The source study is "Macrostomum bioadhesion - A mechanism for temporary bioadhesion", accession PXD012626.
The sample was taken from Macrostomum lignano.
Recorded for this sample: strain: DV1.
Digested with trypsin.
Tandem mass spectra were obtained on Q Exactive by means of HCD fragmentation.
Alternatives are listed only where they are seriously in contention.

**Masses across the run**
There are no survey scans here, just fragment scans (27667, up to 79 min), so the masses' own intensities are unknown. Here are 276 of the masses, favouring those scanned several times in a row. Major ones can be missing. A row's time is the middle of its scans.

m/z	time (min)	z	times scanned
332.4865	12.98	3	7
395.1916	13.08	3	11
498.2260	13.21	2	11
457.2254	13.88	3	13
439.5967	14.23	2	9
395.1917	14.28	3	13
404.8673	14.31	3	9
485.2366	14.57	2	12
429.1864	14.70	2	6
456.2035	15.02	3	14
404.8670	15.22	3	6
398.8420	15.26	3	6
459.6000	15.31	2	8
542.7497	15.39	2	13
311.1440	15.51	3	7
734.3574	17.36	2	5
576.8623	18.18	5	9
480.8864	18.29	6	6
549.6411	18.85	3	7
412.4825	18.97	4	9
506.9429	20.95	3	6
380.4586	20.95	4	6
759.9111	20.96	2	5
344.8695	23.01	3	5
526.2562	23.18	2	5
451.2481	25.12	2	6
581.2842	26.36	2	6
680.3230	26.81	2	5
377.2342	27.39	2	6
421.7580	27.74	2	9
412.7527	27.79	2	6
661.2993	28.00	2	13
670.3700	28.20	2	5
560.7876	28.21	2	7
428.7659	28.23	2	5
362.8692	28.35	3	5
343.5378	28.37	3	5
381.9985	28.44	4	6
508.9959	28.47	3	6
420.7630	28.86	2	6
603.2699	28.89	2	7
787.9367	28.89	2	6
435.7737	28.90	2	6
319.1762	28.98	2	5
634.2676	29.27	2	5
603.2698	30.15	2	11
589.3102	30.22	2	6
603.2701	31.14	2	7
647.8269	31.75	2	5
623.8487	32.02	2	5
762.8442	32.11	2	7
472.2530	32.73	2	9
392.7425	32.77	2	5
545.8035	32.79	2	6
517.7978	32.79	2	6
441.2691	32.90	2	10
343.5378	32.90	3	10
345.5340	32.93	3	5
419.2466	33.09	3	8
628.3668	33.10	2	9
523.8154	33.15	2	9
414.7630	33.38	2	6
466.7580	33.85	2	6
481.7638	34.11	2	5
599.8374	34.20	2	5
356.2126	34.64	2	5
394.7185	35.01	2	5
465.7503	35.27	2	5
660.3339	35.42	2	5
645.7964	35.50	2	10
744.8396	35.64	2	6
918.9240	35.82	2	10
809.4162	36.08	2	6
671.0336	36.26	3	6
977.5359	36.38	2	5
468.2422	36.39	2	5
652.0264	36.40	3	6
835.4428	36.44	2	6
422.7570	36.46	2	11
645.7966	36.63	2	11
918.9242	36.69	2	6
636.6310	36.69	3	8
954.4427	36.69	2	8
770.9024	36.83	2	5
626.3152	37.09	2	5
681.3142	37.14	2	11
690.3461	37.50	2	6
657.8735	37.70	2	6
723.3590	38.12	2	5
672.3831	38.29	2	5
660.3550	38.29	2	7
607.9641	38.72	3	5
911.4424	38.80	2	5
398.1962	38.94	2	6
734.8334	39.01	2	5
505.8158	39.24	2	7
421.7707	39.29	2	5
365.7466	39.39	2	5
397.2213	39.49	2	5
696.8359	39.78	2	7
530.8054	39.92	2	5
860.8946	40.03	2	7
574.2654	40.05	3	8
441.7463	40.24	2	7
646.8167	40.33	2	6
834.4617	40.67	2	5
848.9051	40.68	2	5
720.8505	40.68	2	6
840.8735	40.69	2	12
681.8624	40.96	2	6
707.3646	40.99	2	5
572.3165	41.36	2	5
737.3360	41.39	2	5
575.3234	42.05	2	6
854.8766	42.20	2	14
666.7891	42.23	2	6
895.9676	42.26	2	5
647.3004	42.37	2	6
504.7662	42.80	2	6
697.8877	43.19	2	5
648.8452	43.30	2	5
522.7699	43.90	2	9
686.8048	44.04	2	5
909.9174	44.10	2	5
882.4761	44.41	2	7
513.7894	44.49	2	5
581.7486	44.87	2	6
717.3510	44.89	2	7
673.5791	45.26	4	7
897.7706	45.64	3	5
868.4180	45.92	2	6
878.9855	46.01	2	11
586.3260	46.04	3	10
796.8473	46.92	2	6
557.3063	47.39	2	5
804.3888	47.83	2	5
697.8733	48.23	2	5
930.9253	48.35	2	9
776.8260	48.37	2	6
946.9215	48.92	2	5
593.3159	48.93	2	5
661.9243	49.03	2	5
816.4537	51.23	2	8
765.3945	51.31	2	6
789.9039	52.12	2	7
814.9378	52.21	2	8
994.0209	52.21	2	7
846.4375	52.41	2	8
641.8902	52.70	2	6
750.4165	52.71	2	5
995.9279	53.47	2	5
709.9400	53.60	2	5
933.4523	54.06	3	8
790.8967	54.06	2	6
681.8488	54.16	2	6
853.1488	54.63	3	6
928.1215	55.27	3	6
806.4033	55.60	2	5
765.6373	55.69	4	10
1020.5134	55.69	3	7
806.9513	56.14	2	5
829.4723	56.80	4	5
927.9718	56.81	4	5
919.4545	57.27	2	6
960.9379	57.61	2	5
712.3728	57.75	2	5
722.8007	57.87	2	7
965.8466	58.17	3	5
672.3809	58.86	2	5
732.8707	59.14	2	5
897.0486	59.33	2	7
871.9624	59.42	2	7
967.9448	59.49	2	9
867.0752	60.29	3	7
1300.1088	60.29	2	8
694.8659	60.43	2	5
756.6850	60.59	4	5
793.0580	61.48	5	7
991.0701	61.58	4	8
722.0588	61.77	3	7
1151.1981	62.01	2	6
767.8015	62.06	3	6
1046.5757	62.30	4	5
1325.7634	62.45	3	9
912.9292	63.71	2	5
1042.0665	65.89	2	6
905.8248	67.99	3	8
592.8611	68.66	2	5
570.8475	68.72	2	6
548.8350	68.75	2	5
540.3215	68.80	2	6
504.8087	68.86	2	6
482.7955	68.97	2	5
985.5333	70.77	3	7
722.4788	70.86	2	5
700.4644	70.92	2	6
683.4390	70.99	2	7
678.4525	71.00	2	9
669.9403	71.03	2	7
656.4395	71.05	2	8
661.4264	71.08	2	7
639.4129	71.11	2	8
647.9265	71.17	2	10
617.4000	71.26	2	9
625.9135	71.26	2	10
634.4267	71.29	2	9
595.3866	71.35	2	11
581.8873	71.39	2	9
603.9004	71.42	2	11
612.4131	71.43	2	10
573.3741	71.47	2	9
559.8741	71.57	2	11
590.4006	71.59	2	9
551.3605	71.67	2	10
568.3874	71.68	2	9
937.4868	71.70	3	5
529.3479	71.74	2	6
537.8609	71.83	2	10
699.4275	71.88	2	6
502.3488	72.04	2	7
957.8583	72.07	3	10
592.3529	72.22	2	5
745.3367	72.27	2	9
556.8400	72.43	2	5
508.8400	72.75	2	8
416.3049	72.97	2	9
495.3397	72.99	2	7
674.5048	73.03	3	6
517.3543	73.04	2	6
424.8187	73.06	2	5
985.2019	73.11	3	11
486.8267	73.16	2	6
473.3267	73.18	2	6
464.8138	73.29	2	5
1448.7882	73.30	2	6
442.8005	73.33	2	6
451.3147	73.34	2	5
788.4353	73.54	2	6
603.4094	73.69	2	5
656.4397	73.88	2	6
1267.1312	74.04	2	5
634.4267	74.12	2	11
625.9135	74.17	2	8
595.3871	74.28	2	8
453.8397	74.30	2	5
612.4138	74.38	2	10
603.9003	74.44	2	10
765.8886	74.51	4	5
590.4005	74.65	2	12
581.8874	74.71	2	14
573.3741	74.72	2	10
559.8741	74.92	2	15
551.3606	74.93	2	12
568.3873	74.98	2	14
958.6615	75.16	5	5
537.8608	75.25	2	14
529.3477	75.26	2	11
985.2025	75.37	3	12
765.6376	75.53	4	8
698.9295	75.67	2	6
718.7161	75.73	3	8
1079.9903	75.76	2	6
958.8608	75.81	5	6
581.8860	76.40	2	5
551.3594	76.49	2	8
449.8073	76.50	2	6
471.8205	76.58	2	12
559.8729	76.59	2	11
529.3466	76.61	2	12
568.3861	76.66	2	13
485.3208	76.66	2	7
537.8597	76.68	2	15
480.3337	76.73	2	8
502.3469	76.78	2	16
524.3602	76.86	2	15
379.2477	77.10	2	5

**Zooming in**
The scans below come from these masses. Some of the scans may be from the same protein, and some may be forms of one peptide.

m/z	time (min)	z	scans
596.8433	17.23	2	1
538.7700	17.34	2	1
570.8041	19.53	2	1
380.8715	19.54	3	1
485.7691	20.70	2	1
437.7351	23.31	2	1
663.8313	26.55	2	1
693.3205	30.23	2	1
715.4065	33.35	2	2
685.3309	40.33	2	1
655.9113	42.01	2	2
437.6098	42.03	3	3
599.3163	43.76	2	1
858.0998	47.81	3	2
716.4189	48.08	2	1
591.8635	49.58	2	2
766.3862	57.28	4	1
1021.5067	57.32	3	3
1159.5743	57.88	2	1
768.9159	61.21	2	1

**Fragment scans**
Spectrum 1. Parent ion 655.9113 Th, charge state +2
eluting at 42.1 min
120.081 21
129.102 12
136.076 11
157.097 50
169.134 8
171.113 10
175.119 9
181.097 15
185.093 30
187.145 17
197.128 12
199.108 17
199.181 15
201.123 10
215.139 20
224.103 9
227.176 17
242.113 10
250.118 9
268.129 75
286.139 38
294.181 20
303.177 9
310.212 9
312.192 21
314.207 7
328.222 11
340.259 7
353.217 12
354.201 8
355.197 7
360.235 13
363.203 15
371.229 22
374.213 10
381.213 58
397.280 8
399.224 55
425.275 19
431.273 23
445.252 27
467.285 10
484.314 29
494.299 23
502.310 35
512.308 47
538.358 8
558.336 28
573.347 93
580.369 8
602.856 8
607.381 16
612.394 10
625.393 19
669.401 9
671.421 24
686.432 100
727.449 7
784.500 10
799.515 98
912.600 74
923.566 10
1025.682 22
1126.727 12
Likeliest peptide: SPTLLLLAAAGRK [99%]
Source protein: Uncharacterized protein (BOX15_Mlig002667g1, A0A267EQM4)
Fragment assignments: 360.235 [y3], 431.273 [y4], 502.310 [y5], 573.347 [y6], 686.432 [y7], 799.515 [y8], 912.600 [y9], 1025.682 [y10], 1126.727 [y11], 612.394 [y12^2], 185.093 [b2], 286.139 [b3], 399.224 [b4], 512.308 [b5], 625.393 [b6], 129.102 [y1-H2O], 669.401 [y7-NH3], 268.129 [b3-H2O], 381.213 [b4-H2O], 494.299 [b5-H2O], 607.381 [b6-H2O], 157.097 [a2], 371.229 [a4], 484.314 [a5], 171.113 [internal-PT-CO], 181.097 [internal-PT-H2O], 187.145 [internal-TL-CO], 197.128 [internal-TL-H2O], 199.108 [internal-PT], 199.181 [internal-LL-CO], 215.139 [internal-TL], 227.176 [internal-LL], 294.181 [internal-PTL-H2O], 310.212 [internal-TLL-H2O], 312.192 [internal-PTL], 328.222 [internal-TLL], 340.259 [internal-LLL], 425.275 [internal-PTLL], 538.358 [internal-PTLLL]

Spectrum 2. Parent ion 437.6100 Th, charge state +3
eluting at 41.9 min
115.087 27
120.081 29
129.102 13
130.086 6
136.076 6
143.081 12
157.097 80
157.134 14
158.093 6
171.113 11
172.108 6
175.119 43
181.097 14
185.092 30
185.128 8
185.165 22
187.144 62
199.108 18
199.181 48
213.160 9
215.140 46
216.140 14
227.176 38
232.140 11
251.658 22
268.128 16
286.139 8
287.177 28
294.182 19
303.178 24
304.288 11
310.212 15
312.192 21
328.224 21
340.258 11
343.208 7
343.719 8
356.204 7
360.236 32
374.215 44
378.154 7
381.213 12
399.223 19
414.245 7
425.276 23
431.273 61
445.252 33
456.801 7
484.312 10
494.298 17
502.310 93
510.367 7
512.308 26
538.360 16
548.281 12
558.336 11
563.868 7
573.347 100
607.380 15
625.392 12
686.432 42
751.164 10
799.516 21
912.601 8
Same neutral mass as scan 1, at another charge and at about the same time. The peaks in common include scan 1's b6, y3, y4, y5, y6, y7, y8 and y9.
Likeliest peptide: SPTLLLLAAAGRK [99%]
Source protein: Uncharacterized protein (BOX15_Mlig002667g1, A0A267EQM4)
Fragment assignments: 360.236 [y3], 431.273 [y4], 216.140 [y4^2], 502.310 [y5], 251.658 [y5^2], 573.347 [y6], 287.177 [y6^2], 686.432 [y7], 343.719 [y7^2], 799.516 [y8], 912.601 [y9], 456.801 [y9^2], 563.868 [y11^2], 185.092 [b2], 286.139 [b3], 399.223 [b4], 512.308 [b5], 625.392 [b6], 129.102 [y1-H2O], 130.086 [y1-NH3], 343.208 [y3-NH3], 172.108 [y3-NH3^2], 414.245 [y4-NH3], 268.128 [b3-H2O], 381.213 [b4-H2O], 494.298 [b5-H2O], 607.380 [b6-H2O], 157.097 [a2], 484.312 [a5], 115.087 [internal-AA-CO], 143.081 [internal-AA], 157.134 [internal-LA-CO], 171.113 [internal-PT-CO], 181.097 [internal-PT-H2O], 185.128 [internal-LA], 187.144 [internal-TL-CO], 199.108 [internal-PT], 199.181 [internal-LL-CO], 215.140 [internal-TL], 227.176 [internal-LL], 294.182 [internal-PTL-H2O], 310.212 [internal-TLL-H2O], 312.192 [internal-PTL], 328.224 [internal-TLL], 340.258 [internal-LLL], 356.204 [internal-AAGR], 425.276 [internal-PTLL], 538.360 [internal-PTLLL]

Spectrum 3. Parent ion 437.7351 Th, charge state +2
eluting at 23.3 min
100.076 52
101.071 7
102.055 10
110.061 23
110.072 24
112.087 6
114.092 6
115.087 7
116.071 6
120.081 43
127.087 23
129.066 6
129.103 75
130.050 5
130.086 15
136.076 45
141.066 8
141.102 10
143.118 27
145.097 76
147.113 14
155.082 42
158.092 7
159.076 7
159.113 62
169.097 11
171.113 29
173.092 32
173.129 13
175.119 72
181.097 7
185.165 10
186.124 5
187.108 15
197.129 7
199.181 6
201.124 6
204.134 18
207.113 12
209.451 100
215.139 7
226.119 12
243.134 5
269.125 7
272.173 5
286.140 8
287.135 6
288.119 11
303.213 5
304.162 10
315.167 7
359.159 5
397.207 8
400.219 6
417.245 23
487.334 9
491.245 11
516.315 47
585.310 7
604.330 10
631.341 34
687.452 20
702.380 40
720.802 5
Likeliest peptide: ATADVLER [99%]
Source protein: SAP domain-containing protein (BOX15_Mlig019578g1, A0A267H987)
Fragment assignments: 175.119 [y1], 304.162 [y2], 417.245 [y3], 516.315 [y4], 631.341 [y5], 702.380 [y6], 173.092 [b2], 359.159 [b4], 158.092 [y1-NH3], 287.135 [y2-NH3], 400.219 [y3-NH3], 155.082 [b2-H2O], 226.119 [b3-H2O], 145.097 [a2], 286.140 [internal-ADV], 288.119 [internal-TAD], 102.055 [imm(E)], 112.087 [imm(R-NH3)]

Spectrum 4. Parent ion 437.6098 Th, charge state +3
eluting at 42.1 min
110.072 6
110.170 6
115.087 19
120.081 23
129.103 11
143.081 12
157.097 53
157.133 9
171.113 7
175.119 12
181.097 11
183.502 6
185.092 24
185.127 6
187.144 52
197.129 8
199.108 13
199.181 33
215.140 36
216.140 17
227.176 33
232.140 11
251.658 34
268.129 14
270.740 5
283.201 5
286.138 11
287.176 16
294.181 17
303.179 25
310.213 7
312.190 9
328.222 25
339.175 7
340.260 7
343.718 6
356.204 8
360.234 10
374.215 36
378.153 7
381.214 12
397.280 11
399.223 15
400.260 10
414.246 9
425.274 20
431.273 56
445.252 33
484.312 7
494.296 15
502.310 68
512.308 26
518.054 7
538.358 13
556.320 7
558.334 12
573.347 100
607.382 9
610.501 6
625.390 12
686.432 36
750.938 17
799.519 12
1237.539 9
The same neutral mass as scan 1, in a different charge state and at about the same time. Shared peaks include that scan's b5, b6, y3, y4, y5, y6, y7 and y8.
Likeliest peptide: SPTLLLLAAAGRK [99%]
Source protein: Uncharacterized protein (BOX15_Mlig002667g1, A0A267EQM4)
Fragment assignments: 360.234 [y3], 431.273 [y4], 216.140 [y4^2], 502.310 [y5], 251.658 [y5^2], 573.347 [y6], 287.176 [y6^2], 686.432 [y7], 343.718 [y7^2], 799.519 [y8], 400.260 [y8^2], 185.092 [b2], 286.138 [b3], 399.223 [b4], 512.308 [b5], 625.390 [b6], 129.103 [y1-H2O], 414.246 [y4-NH3], 556.320 [y6-NH3], 268.129 [b3-H2O], 381.214 [b4-H2O], 494.296 [b5-H2O], 607.382 [b6-H2O], 157.097 [a2], 484.312 [a5], 115.087 [internal-AA-CO], 143.081 [internal-AA], 157.133 [internal-LA-CO], 171.113 [internal-PT-CO], 181.097 [internal-PT-H2O], 185.127 [internal-LA], 187.144 [internal-TL-CO], 197.129 [internal-TL-H2O], 199.108 [internal-PT], 199.181 [internal-LL-CO], 215.140 [internal-TL], 227.176 [internal-LL], 294.181 [internal-PTL-H2O], 310.213 [internal-TLL-H2O], 312.190 [internal-PTL], 328.222 [internal-TLL], 340.260 [internal-LLL], 356.204 [internal-AAGR], 425.274 [internal-PTLL], 538.358 [internal-PTLLL]

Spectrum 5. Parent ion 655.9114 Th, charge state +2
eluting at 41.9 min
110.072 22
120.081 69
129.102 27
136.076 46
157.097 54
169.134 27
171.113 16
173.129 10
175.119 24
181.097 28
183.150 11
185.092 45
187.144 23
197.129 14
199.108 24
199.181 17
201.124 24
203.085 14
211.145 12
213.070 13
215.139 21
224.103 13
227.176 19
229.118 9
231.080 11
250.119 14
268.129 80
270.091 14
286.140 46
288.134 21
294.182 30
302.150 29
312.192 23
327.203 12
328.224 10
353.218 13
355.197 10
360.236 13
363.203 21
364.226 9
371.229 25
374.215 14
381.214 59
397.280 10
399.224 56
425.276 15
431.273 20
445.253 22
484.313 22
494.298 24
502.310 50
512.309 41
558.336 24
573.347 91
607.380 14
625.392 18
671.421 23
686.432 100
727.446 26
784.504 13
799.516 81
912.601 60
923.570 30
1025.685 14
The same neutral mass as scan 2, in a different charge state and at about the same time. Recurring here: scan 2's b6, y3, y4, y5, y6, y7, y8 and y9.
Likeliest peptide: SPTLLLLAAAGRK [99%]
Source protein: Uncharacterized protein (BOX15_Mlig002667g1, A0A267EQM4)
Fragment assignments: 360.236 [y3], 431.273 [y4], 502.310 [y5], 573.347 [y6], 686.432 [y7], 799.516 [y8], 912.601 [y9], 1025.685 [y10], 185.092 [b2], 286.140 [b3], 399.224 [b4], 512.309 [b5], 625.392 [b6], 129.102 [y1-H2O], 268.129 [b3-H2O], 381.214 [b4-H2O], 494.298 [b5-H2O], 607.380 [b6-H2O], 157.097 [a2], 371.229 [a4], 484.313 [a5], 171.113 [internal-PT-CO], 181.097 [internal-PT-H2O], 187.144 [internal-TL-CO], 197.129 [internal-TL-H2O], 199.108 [internal-PT], 199.181 [internal-LL-CO], 215.139 [internal-TL], 227.176 [internal-LL], 294.182 [internal-PTL-H2O], 312.192 [internal-PTL], 327.203 [internal-LAAA], 328.224 [internal-TLL], 425.276 [internal-PTLL]

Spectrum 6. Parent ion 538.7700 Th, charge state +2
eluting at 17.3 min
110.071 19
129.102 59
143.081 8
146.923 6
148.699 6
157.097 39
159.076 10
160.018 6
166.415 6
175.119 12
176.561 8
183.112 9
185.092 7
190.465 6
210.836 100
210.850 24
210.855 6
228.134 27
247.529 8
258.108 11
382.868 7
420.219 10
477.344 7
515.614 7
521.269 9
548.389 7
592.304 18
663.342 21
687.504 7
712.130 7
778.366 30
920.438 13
Likeliest peptide: GVAADAATSSAR [99%]
Source protein: Secretory carrier-associated membrane protein (A0A1I8JJB1)
Fragment assignments: 175.119 [y1], 420.219 [y4], 521.269 [y5], 592.304 [y6], 663.342 [y7], 778.366 [y8], 920.438 [y10], 157.097 [b2], 228.134 [b3], 129.102 [a2], 143.081 [internal-AA], 159.076 [internal-SA], 258.108 [internal-AAD]

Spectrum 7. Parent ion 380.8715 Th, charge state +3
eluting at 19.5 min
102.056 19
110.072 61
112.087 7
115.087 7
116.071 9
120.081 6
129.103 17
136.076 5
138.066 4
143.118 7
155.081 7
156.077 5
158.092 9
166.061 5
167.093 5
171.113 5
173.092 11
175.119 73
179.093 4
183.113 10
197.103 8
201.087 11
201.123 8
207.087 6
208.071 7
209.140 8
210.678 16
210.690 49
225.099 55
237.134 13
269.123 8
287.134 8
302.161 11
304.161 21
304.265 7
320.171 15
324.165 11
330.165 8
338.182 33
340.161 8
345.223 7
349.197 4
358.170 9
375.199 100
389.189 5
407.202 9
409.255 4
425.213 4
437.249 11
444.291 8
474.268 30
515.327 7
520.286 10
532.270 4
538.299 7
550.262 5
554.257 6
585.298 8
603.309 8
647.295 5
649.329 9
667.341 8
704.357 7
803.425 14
Likeliest peptide: LSHVTEVAER [99%]
Source protein: Stathmin (BOX15_Mlig006966g1, A0A267GXX2)
Fragment assignments: 175.119 [y1], 304.161 [y2], 375.199 [y3], 474.268 [y4], 603.309 [y5], 302.161 [y5^2], 704.357 [y6], 803.425 [y7], 201.123 [b2], 338.182 [b3], 437.249 [b4], 538.299 [b5], 667.341 [b6], 158.092 [y1-NH3], 287.134 [y2-NH3], 358.170 [y3-NH3], 585.298 [y5-H2O], 183.113 [b2-H2O], 320.171 [b3-H2O], 520.286 [b5-H2O], 649.329 [b6-H2O], 409.255 [a4], 143.118 [internal-VA-CO], 171.113 [internal-VA], 173.092 [internal-AE-CO], 197.103 [internal-SH-CO], 201.087 [internal-AE], 207.087 [internal-SH-H2O], 209.140 [internal-HV-CO], 225.099 [internal-SH], 237.134 [internal-HV], 324.165 [internal-SHV], 330.165 [internal-VTE], 425.213 [internal-SHVT], 102.056 [imm(E)], 110.072 [imm(H)], 112.087 [imm(R-NH3)]

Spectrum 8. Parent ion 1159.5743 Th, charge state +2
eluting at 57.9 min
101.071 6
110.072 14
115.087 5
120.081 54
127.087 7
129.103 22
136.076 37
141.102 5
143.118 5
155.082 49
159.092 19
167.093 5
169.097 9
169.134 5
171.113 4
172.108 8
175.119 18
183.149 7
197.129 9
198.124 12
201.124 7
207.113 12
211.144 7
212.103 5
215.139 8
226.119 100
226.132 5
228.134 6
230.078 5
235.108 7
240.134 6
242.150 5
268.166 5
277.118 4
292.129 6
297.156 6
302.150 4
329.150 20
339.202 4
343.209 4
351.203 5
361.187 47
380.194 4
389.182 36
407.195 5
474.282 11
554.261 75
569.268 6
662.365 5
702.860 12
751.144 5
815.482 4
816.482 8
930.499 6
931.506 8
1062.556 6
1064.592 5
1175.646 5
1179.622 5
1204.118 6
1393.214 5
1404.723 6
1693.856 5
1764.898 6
Likeliest peptide: AAFPGLTVGHLDTALNDAPGAYF [60%]
Source protein: Uncharacterized protein (BOX15_Mlig002667g1, A0A267EQM4), if the peptide is right
Fragment assignments: 329.150 [y2], 554.261 [y5], 1064.592 [b11], 1179.622 [b12], 1693.856 [b17], 1764.898 [b18], 115.087 [a2], 226.119 [internal-APG], 268.166 [internal-PGL], 292.129 [internal-GAY], 297.156 [internal-APGA], 302.150 [internal-FPG], 389.182 [internal-PGAY], 110.072 [imm(H)], 120.081 [imm(F)], 136.076 [imm(Y)]

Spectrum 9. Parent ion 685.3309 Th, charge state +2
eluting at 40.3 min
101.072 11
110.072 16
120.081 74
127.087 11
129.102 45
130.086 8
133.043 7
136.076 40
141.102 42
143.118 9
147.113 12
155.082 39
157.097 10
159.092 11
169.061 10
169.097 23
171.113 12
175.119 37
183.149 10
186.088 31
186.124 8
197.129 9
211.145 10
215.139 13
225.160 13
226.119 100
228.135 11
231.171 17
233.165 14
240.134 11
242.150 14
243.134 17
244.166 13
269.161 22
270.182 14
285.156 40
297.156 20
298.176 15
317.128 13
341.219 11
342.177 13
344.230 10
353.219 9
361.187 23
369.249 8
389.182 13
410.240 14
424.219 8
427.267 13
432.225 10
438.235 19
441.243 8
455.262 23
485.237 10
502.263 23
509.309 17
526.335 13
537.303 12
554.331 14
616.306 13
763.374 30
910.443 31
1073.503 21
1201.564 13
Likeliest peptide: APGAYFFNPTER [99%]
Source protein: Uncharacterized protein (BOX15_Mlig002667g1, A0A267EQM4)
Fragment assignments: 175.119 [y1], 502.263 [y4], 616.306 [y5], 763.374 [y6], 910.443 [y7], 1073.503 [y8], 1201.564 [y10], 169.097 [b2], 226.119 [b3], 297.156 [b4], 485.237 [y4-NH3], 141.102 [a2], 269.161 [a4], 389.182 [internal-PGAY], 120.081 [imm(F)], 136.076 [imm(Y)]

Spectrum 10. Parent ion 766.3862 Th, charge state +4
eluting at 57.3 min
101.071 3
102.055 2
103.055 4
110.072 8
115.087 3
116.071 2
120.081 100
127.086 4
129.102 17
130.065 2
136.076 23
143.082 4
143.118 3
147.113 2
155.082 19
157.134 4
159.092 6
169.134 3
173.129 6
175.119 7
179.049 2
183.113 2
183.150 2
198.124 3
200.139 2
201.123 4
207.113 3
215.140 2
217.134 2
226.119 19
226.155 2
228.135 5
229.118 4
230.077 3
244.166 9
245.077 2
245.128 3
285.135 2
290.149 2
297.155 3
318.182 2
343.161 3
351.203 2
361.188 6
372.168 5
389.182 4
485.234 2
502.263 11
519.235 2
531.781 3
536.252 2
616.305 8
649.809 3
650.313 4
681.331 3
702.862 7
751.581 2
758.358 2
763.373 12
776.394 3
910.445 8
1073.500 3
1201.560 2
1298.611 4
Relative to scan 9, the neutral mass is about 1692.87 Da heavier. Recurring here: that scan's y1, y4, y5, y6, y7, y8 and y10.
Likeliest peptide: AAFPGLTVGHLDTALNDAPGAYFFNPTER [90%]
Source protein: Uncharacterized protein (BOX15_Mlig002667g1, A0A267EQM4)
Fragment assignments: 175.119 [y1], 502.263 [y4], 616.305 [y5], 763.373 [y6], 910.445 [y7], 1073.500 [y8], 1201.560 [y10], 1298.611 [y11], 649.809 [y11^2], 143.082 [b2], 290.149 [b3], 485.234 [y4-NH3], 115.087 [a2], 127.086 [internal-PG-CO], 155.082 [internal-PG], 173.129 [internal-TV-CO], 183.113 [internal-TV-H2O], 200.139 [internal-LN-CO], 201.123 [internal-TV], 215.140 [internal-LT], 217.134 [internal-FP-CO], 226.119 [internal-APG], 228.135 [internal-LN], 229.118 [internal-LD], 230.077 [internal-ND], 245.128 [internal-FP], 297.155 [internal-APGA], 343.161 [internal-LND], 389.182 [internal-PGAY], 536.252 [internal-PGAYF], 102.055 [imm(E)], 110.072 [imm(H)], 120.081 [imm(F)], 136.076 [imm(Y)], 650.313 [y11^2 13C]

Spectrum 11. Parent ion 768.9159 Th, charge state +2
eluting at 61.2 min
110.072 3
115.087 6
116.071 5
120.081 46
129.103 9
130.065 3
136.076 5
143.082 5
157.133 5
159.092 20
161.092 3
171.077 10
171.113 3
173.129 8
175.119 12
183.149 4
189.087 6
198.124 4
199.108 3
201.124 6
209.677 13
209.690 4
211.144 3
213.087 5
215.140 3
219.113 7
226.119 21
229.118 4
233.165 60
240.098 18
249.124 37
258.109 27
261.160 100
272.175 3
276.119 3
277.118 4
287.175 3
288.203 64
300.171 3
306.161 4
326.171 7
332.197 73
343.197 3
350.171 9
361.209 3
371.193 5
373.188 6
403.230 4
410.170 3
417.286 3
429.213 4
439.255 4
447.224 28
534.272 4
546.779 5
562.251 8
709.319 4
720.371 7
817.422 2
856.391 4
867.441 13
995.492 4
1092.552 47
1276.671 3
Likeliest peptide: LFALPQFSVMDLR [99%]
Source protein: SAP domain-containing protein (BOX15_Mlig019578g1, A0A267H987)
Fragment assignments: 175.119 [y1], 288.203 [y2], 403.230 [y3], 534.272 [y4], 720.371 [y6], 867.441 [y7], 995.492 [y8], 1092.552 [y9], 546.779 [y9^2], 1276.671 [y11], 261.160 [b2], 332.197 [b3], 233.165 [a2], 183.149 [internal-LP-CO], 198.124 [internal-PQ-CO], 201.124 [internal-DL-CO], 211.144 [internal-LP], 219.113 [internal-FA], 226.119 [internal-PQ], 229.118 [internal-DL], 373.188 [internal-PQF], 120.081 [imm(F)]

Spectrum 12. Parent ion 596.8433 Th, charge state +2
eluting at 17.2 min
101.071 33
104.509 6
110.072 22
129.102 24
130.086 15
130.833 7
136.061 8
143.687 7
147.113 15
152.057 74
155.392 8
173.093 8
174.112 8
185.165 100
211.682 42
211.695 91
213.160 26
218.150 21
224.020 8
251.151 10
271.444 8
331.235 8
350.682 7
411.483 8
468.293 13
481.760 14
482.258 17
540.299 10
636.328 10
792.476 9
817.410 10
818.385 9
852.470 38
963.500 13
Likeliest peptide: IVQGAQQHLAK [99%]
Source protein: Stathmin (BOX15_Mlig006966g1, A0A267GXX2)
Fragment assignments: 147.113 [y1], 218.150 [y2], 331.235 [y3], 468.293 [y4], 852.470 [y8], 540.299 [y10^2], 213.160 [b2], 129.102 [y1-H2O], 130.086 [y1-NH3], 963.500 [y9-NH3], 482.258 [y9-NH3^2], 185.165 [a2], 251.151 [internal-HL], 101.071 [imm(Q)], 110.072 [imm(H)]

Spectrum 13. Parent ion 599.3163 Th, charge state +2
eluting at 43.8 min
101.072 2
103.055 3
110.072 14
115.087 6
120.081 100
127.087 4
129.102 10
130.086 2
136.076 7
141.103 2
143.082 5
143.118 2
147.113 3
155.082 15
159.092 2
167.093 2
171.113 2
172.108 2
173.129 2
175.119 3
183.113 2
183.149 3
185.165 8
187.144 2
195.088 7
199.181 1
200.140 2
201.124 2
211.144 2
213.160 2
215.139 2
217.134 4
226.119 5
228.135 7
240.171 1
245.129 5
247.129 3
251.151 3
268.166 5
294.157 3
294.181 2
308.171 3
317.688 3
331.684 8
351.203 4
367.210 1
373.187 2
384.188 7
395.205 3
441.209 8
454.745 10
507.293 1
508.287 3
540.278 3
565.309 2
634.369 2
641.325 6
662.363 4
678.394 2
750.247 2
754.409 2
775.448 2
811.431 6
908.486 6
Likeliest peptide: AAFPGLTVGHLD [99%]
Source protein: Uncharacterized protein (BOX15_Mlig002667g1, A0A267EQM4)
Fragment assignments: 247.129 [y2], 384.188 [y3], 441.209 [y4], 540.278 [y5], 641.325 [y6], 754.409 [y7], 811.431 [y8], 908.486 [y9], 454.745 [y9^2], 143.082 [b2], 115.087 [a2], 127.087 [internal-PG-CO], 143.118 [internal-GL-CO], 155.082 [internal-PG], 167.093 [internal-GH-CO], 171.113 [internal-GL], 173.129 [internal-TV-CO], 183.113 [internal-TV-H2O], 187.144 [internal-LT-CO], 195.088 [internal-GH], 201.124 [internal-TV], 215.139 [internal-LT], 217.134 [internal-FP-CO], 245.129 [internal-FP], 251.151 [internal-HL], 268.166 [internal-PGL], 294.157 [internal-VGH], 308.171 [internal-GHL], 373.187 [internal-AFPG], 395.205 [internal-TVGH], 110.072 [imm(H)], 120.081 [imm(F)]

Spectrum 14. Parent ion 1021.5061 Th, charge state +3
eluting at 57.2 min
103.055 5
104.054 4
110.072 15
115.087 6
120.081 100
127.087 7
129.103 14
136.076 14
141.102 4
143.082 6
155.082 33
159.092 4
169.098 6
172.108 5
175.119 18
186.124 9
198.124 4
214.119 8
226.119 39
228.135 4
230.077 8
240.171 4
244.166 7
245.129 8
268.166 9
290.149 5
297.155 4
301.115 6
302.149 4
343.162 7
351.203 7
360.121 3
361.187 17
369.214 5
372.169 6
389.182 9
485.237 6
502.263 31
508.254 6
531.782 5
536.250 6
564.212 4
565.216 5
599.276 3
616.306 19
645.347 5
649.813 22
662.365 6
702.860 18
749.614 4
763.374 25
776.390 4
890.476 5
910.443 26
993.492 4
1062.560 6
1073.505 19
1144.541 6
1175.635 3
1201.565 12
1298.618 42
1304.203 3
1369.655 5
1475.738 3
The same neutral mass as scan 10, in a different charge state and at about the same time. Shared peaks include scan 10's y4, y5, y6, y7, y8, y10, y11 and y11^2.
Likeliest peptide: AAFPGLTVGHLDTALNDAPGAYFFNPTER [90%]
Source protein: Uncharacterized protein (BOX15_Mlig002667g1, A0A267EQM4)
Fragment assignments: 175.119 [y1], 502.263 [y4], 616.306 [y5], 763.374 [y6], 910.443 [y7], 1073.505 [y8], 1144.541 [y9], 1201.565 [y10], 1298.618 [y11], 649.813 [y11^2], 1369.655 [y12], 143.082 [b2], 290.149 [b3], 485.237 [y4-NH3], 599.276 [y5-NH3], 115.087 [a2], 127.087 [internal-PG-CO], 141.102 [internal-AP-CO], 155.082 [internal-PG], 169.098 [internal-AP], 226.119 [internal-APG], 228.135 [internal-LN], 230.077 [internal-ND], 245.129 [internal-FP], 268.166 [internal-PGL], 297.155 [internal-APGA], 301.115 [internal-NDA], 302.149 [internal-FPG], 343.162 [internal-LND], 369.214 [internal-PGLT], 389.182 [internal-PGAY], 536.250 [internal-PGAYF], 110.072 [imm(H)], 120.081 [imm(F)], 136.076 [imm(Y)]

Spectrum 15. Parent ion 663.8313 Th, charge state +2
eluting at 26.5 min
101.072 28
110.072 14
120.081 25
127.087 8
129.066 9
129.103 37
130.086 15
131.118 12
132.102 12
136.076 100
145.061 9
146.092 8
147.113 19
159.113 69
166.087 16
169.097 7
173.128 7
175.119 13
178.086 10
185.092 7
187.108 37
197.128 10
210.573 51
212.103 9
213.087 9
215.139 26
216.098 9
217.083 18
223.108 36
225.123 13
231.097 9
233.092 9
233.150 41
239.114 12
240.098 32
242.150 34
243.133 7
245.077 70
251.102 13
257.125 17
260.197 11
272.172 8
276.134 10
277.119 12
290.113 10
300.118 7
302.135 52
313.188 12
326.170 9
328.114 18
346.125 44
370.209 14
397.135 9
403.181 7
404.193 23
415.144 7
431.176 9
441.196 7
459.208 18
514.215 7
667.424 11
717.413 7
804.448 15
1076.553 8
Likeliest peptide: YSGSQSSGAELLK [90%]
Source protein: Uncharacterized protein (BOX15_Mlig002667g1, A0A267EQM4)
Fragment assignments: 147.113 [y1], 260.197 [y2], 717.413 [y7], 804.448 [y8], 1076.553 [y11], 251.102 [b2], 129.103 [y1-H2O], 130.086 [y1-NH3], 233.092 [b2-H2O], 290.113 [b3-H2O], 223.108 [a2], 101.072 [imm(Q)], 136.076 [imm(Y)]

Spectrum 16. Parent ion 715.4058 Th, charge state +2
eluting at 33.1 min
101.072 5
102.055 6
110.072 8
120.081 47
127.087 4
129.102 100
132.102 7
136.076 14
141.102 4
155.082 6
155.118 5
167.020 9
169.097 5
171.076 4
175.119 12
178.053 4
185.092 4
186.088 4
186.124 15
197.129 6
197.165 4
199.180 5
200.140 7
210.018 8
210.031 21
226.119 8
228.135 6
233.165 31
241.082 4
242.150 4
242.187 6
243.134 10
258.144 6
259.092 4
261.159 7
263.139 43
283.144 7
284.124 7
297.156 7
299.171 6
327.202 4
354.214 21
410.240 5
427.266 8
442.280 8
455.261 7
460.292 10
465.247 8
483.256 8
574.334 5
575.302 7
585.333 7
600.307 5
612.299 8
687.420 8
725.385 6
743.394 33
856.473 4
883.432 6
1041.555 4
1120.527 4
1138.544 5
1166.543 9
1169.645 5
Likeliest peptide: FLKANLPAGKEEL [99%]
Source protein: Uncharacterized protein (BOX15_Mlig002667g1, A0A267EQM4)
Fragment assignments: 132.102 [y1], 575.302 [y5], 743.394 [y7], 856.473 [y8], 1041.555 [y10], 261.159 [b2], 460.292 [b4], 574.334 [b5], 687.420 [b6], 1169.645 [b11], 585.333 [b11^2], 243.134 [y2-H2O], 725.385 [y7-H2O], 442.280 [b4-H2O], 233.165 [a2], 226.119 [internal-PAG], 299.171 [internal-ANL], 354.214 [internal-PAGK], 427.266 [internal-LKAN], 483.256 [internal-PAGKE], 612.299 [internal-PAGKEE], 102.055 [imm(E)], 120.081 [imm(F)]

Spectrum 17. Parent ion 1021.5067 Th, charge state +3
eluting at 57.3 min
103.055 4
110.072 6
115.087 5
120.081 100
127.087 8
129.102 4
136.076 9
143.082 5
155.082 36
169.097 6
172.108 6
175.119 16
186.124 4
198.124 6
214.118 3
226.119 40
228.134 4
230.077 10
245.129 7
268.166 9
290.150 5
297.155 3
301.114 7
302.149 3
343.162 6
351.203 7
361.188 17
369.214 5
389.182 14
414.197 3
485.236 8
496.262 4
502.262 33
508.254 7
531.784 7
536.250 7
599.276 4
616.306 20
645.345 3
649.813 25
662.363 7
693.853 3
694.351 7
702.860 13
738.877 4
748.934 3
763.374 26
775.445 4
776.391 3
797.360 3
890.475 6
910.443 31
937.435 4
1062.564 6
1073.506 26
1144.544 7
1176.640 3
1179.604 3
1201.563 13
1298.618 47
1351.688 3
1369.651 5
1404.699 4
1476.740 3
Same precursor as scan 14 and at about the same time. Shared peaks include that scan's y6, y7, y8, y9, y10, y11, y11^2 and y12.
Likeliest peptide: AAFPGLTVGHLDTALNDAPGAYFFNPTER [99%]
Source protein: Uncharacterized protein (BOX15_Mlig002667g1, A0A267EQM4)
Fragment assignments: 175.119 [y1], 502.262 [y4], 616.306 [y5], 763.374 [y6], 910.443 [y7], 1073.506 [y8], 1144.544 [y9], 1201.563 [y10], 1298.618 [y11], 649.813 [y11^2], 1369.651 [y12], 143.082 [b2], 290.150 [b3], 485.236 [y4-NH3], 599.276 [y5-NH3], 115.087 [a2], 127.087 [internal-PG-CO], 155.082 [internal-PG], 169.097 [internal-AP], 226.119 [internal-APG], 228.134 [internal-LN], 230.077 [internal-ND], 245.129 [internal-FP], 268.166 [internal-PGL], 297.155 [internal-APGA], 301.114 [internal-NDA], 302.149 [internal-FPG], 343.162 [internal-LND], 369.214 [internal-PGLT], 389.182 [internal-PGAY], 414.197 [internal-ALND], 536.250 [internal-PGAYF], 110.072 [imm(H)], 120.081 [imm(F)], 136.076 [imm(Y)]

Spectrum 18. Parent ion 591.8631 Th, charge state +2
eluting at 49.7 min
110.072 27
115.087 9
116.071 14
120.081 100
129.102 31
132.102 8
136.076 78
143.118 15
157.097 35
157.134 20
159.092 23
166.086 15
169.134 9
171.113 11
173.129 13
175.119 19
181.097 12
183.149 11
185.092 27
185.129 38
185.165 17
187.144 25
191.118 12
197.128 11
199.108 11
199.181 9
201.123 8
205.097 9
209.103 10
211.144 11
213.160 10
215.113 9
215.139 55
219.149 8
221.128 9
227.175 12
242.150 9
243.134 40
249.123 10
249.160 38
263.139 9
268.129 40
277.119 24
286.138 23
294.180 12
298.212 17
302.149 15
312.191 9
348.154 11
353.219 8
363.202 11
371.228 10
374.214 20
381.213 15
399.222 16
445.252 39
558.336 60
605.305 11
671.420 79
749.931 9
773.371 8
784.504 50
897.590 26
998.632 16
Relative to scan 4, the neutral mass is about 128.10 Da lighter. Shared peaks include scan 4's b2, b3 and b4. Shifted by that mass: that scan's y5 to 374.214 (y4 here), y6 to 445.252 (y5 here), y7 to 558.336 (y6 here), y8 to 671.420 (y7 here).
Likeliest peptide: SPTLLLLAAAGR [99%]
Source protein: Uncharacterized protein (BOX15_Mlig002667g1, A0A267EQM4)
Fragment assignments: 175.119 [y1], 374.214 [y4], 445.252 [y5], 558.336 [y6], 671.420 [y7], 784.504 [y8], 897.590 [y9], 998.632 [y10], 185.092 [b2], 286.138 [b3], 399.222 [b4], 215.113 [y2-NH3], 268.129 [b3-H2O], 381.213 [b4-H2O], 157.097 [a2], 371.228 [a4], 294.180 [internal-PTL-H2O], 298.212 [internal-LLA], 312.191 [internal-PTL]

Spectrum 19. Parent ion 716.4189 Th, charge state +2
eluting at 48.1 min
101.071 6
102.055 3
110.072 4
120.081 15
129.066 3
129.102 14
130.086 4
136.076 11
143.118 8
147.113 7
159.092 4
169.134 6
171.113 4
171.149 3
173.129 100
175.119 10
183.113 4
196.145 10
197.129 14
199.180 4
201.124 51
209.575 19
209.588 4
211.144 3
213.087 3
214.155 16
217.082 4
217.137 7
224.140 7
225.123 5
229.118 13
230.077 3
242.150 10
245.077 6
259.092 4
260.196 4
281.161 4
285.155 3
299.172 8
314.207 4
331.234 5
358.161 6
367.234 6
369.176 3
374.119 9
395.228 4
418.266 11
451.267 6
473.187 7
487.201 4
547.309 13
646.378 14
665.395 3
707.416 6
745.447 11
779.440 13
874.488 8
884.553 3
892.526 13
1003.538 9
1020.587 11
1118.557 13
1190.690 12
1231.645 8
Likeliest peptide: QLGLQINTIYLR [99%]
Source protein: Uncharacterized protein (BOX15_Mlig002667g1, A0A267EQM4)
Fragment assignments: 175.119 [y1], 451.267 [y3], 665.395 [y5], 779.440 [y6], 892.526 [y7], 1020.587 [y8], 1190.690 [y10], 242.150 [b2], 299.172 [b3], 224.140 [b2-H2O], 225.123 [b2-NH3], 281.161 [b3-H2O], 395.228 [b4-NH3], 101.071 [a1], 214.155 [a2], 707.416 [parent-H2O^2], 136.076 [imm(Y)]
Likely interfering peptide: SLLDEEVVESALK, charge 2, m/z 716.38; its peaks: 147.113 [y1], 201.124 [b2], 260.196 [y2], 314.207 [b3], 331.234 [y3], 418.266 [y4], 547.309 [y5], 646.378 [y6], 745.447 [y7], 874.488 [y8], 1003.538 [y9], 1118.557 [y10], 1231.645 [y11]

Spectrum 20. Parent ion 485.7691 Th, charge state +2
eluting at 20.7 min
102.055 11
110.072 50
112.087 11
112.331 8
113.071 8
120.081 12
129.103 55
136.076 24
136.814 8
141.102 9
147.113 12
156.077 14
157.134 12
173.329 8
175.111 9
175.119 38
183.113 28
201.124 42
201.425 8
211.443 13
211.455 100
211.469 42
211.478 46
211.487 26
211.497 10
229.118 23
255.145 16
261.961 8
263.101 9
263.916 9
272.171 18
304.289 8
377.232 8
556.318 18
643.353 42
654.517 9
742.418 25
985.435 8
Likeliest peptide: EVVSGVQPR [99%]
Source protein: SAP domain-containing protein (BOX15_Mlig019578g1, A0A267H987)
Fragment assignments: 175.119 [y1], 272.171 [y2], 556.318 [y5], 643.353 [y6], 742.418 [y7], 229.118 [b2], 255.145 [y2-NH3], 102.055 [a1], 201.124 [a2], 112.087 [imm(R-NH3)]

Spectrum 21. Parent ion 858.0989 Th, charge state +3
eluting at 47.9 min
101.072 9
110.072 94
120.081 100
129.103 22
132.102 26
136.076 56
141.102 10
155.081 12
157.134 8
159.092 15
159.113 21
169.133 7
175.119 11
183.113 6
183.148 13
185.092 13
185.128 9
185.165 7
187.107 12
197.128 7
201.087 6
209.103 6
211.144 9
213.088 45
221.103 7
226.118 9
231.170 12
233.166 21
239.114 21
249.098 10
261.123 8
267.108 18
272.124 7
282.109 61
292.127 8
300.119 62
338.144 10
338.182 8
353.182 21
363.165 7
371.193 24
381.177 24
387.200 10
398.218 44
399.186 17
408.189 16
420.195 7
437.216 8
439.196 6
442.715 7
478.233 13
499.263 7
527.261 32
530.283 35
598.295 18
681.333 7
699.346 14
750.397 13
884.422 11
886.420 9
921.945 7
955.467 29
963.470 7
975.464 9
Likeliest peptide: FIHEATGQALAGFYQAHTVPDSVI [90%]
Source protein: Uncharacterized protein (BOX15_Mlig002667g1, A0A267EQM4)
Fragment assignments: 132.102 [y1], 231.170 [y2], 530.283 [y5], 398.218 [b3], 527.261 [b4], 598.295 [b5], 699.346 [b6], 884.422 [b8], 442.715 [b8^2], 955.467 [b9], 478.233 [b9^2], 921.945 [b17^2], 681.333 [b6-H2O], 963.470 [b18-H2O^2], 233.166 [a2], 499.263 [a4], 157.134 [internal-AL-CO], 159.113 [internal-SV-CO], 169.133 [internal-VP-CO], 185.092 [internal-PD-CO], 185.128 [internal-AL], 187.107 [internal-SV], 197.128 [internal-VP], 201.087 [internal-EA], 209.103 [internal-AH], 213.088 [internal-PD], 221.103 [internal-HT-H2O], 239.114 [internal-HT], 249.098 [internal-HE-H2O], 267.108 [internal-HE], 282.109 [internal-PDS-H2O], 292.127 [internal-YQ], 300.119 [internal-PDS], 338.144 [internal-HEA], 338.182 [internal-HTV], 363.165 [internal-YQA], 399.186 [internal-VPDS], 439.196 [internal-FYQ], 101.072 [imm(Q)], 110.072 [imm(H)], 120.081 [imm(F)], 136.076 [imm(Y)]

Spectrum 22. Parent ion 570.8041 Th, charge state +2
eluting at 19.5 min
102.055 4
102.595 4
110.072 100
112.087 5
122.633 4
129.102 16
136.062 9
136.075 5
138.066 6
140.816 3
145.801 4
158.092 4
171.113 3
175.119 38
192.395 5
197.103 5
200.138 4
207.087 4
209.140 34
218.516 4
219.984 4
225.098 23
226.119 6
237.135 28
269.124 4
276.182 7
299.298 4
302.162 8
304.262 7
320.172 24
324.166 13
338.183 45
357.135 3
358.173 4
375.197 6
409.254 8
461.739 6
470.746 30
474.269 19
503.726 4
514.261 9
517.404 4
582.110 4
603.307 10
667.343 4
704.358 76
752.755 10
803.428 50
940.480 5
The same neutral mass as scan 7, in a different charge state and at about the same time. The peaks in common include scan 7's b6, y1, y3, y4, y5, y5^2, y6 and y7.
Likeliest peptide: LSHVTEVAER [99%]
Source protein: Stathmin (BOX15_Mlig006966g1, A0A267GXX2)
Fragment assignments: 175.119 [y1], 375.197 [y3], 474.269 [y4], 603.307 [y5], 302.162 [y5^2], 704.358 [y6], 803.428 [y7], 940.480 [y8], 470.746 [y8^2], 514.261 [y9^2], 338.183 [b3], 667.343 [b6], 158.092 [y1-NH3], 358.173 [y3-NH3], 461.739 [y8-H2O^2], 320.172 [b3-H2O], 171.113 [internal-VA], 197.103 [internal-SH-CO], 207.087 [internal-SH-H2O], 209.140 [internal-HV-CO], 225.098 [internal-SH], 237.135 [internal-HV], 324.166 [internal-SHV], 102.055 [imm(E)], 110.072 [imm(H)], 112.087 [imm(R-NH3)]

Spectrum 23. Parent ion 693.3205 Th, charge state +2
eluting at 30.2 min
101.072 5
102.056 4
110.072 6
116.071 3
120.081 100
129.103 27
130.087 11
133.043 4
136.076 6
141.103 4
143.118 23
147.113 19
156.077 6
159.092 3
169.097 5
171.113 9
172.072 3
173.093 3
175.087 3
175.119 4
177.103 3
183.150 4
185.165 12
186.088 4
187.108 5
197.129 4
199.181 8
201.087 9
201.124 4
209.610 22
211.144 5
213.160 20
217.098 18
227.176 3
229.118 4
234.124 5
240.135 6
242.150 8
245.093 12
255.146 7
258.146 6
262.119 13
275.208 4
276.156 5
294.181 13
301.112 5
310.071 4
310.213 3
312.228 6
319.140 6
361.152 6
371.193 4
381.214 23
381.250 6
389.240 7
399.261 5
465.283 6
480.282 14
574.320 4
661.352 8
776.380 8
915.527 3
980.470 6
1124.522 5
Likeliest peptide: FNGSGFDSGQLEK [99%]
Source protein: Uncharacterized protein (BOX15_Mlig002667g1, A0A267EQM4)
Fragment assignments: 147.113 [y1], 276.156 [y2], 389.240 [y3], 574.320 [y5], 661.352 [y6], 776.380 [y7], 980.470 [y9], 1124.522 [y11], 262.119 [b2], 319.140 [b3], 129.103 [y1-H2O], 130.087 [y1-NH3], 258.146 [y2-H2O], 245.093 [b2-NH3], 234.124 [a2], 371.193 [internal-QLE], 101.072 [imm(Q)], 102.056 [imm(E)], 120.081 [imm(F)]

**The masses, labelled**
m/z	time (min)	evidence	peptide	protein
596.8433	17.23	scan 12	IVQGAQQHLAK	Stathmin (A0A267GXX2)
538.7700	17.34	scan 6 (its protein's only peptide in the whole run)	GVAADAATSSAR	Secretory carrier-associated membrane protein (A0A1I8JJB1) (rests on one peptide)
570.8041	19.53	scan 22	LSHVTEVAER	Stathmin (A0A267GXX2)
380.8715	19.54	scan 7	LSHVTEVAER	Stathmin (A0A267GXX2)
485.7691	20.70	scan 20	EVVSGVQPR	SAP domain-containing protein (A0A267H987)
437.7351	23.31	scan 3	ATADVLER	SAP domain-containing protein (A0A267H987)
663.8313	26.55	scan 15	YSGSQSSGAELLK	Uncharacterized protein (A0A267EQM4)
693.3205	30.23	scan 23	FNGSGFDSGQLEK	Uncharacterized protein (A0A267EQM4)
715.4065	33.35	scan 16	FLKANLPAGKEEL	Uncharacterized protein (A0A267EQM4)
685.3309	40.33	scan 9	APGAYFFNPTER	Uncharacterized protein (A0A267EQM4)
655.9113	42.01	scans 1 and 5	SPTLLLLAAAGRK	Uncharacterized protein (A0A267EQM4)
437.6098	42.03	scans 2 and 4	SPTLLLLAAAGRK	Uncharacterized protein (A0A267EQM4)
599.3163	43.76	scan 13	AAFPGLTVGHLD	Uncharacterized protein (A0A267EQM4)
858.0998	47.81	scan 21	FIHEATGQALAGFYQAHTVPDSVI	Uncharacterized protein (A0A267EQM4)
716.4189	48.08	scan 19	QLGLQINTIYLR	Uncharacterized protein (A0A267EQM4)
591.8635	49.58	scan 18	SPTLLLLAAAGR	Uncharacterized protein (A0A267EQM4)
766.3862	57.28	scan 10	AAFPGLTVGHLDTALNDAPGAYFFNPTER	Uncharacterized protein (A0A267EQM4)
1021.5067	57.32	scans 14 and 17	AAFPGLTVGHLDTALNDAPGAYFFNPTER	Uncharacterized protein (A0A267EQM4)
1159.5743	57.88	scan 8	AAFPGLTVGHLDTALNDAPGAYF (uncertain)	Uncharacterized protein (A0A267EQM4), if the peptide is right
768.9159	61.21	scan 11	LFALPQFSVMDLR	SAP domain-containing protein (A0A267H987)

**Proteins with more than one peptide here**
- Scans 1, 2, 4, 5, 9, 10, 13, 14, 15, 16, 17, 18, 19, 21 and 23: 10 peptides of Uncharacterized protein (BOX15_Mlig002667g1, A0A267EQM4). These scans cover residues 240-263, 323-334, 350-362, 554-595 and 601-626 of its 626 residues. Scan 8 may belong here too.
- Scans 3, 11 and 20: 3 peptides of SAP domain-containing protein (BOX15_Mlig019578g1, A0A267H987). These scans cover residues 43-51, 150-162 and 914-921 of its 955 residues.
- Scans 7, 12 and 22: 2 peptides of Stathmin (BOX15_Mlig006966g1, A0A267GXX2). These scans cover residues 121-130 and 215-225 of its 251 residues.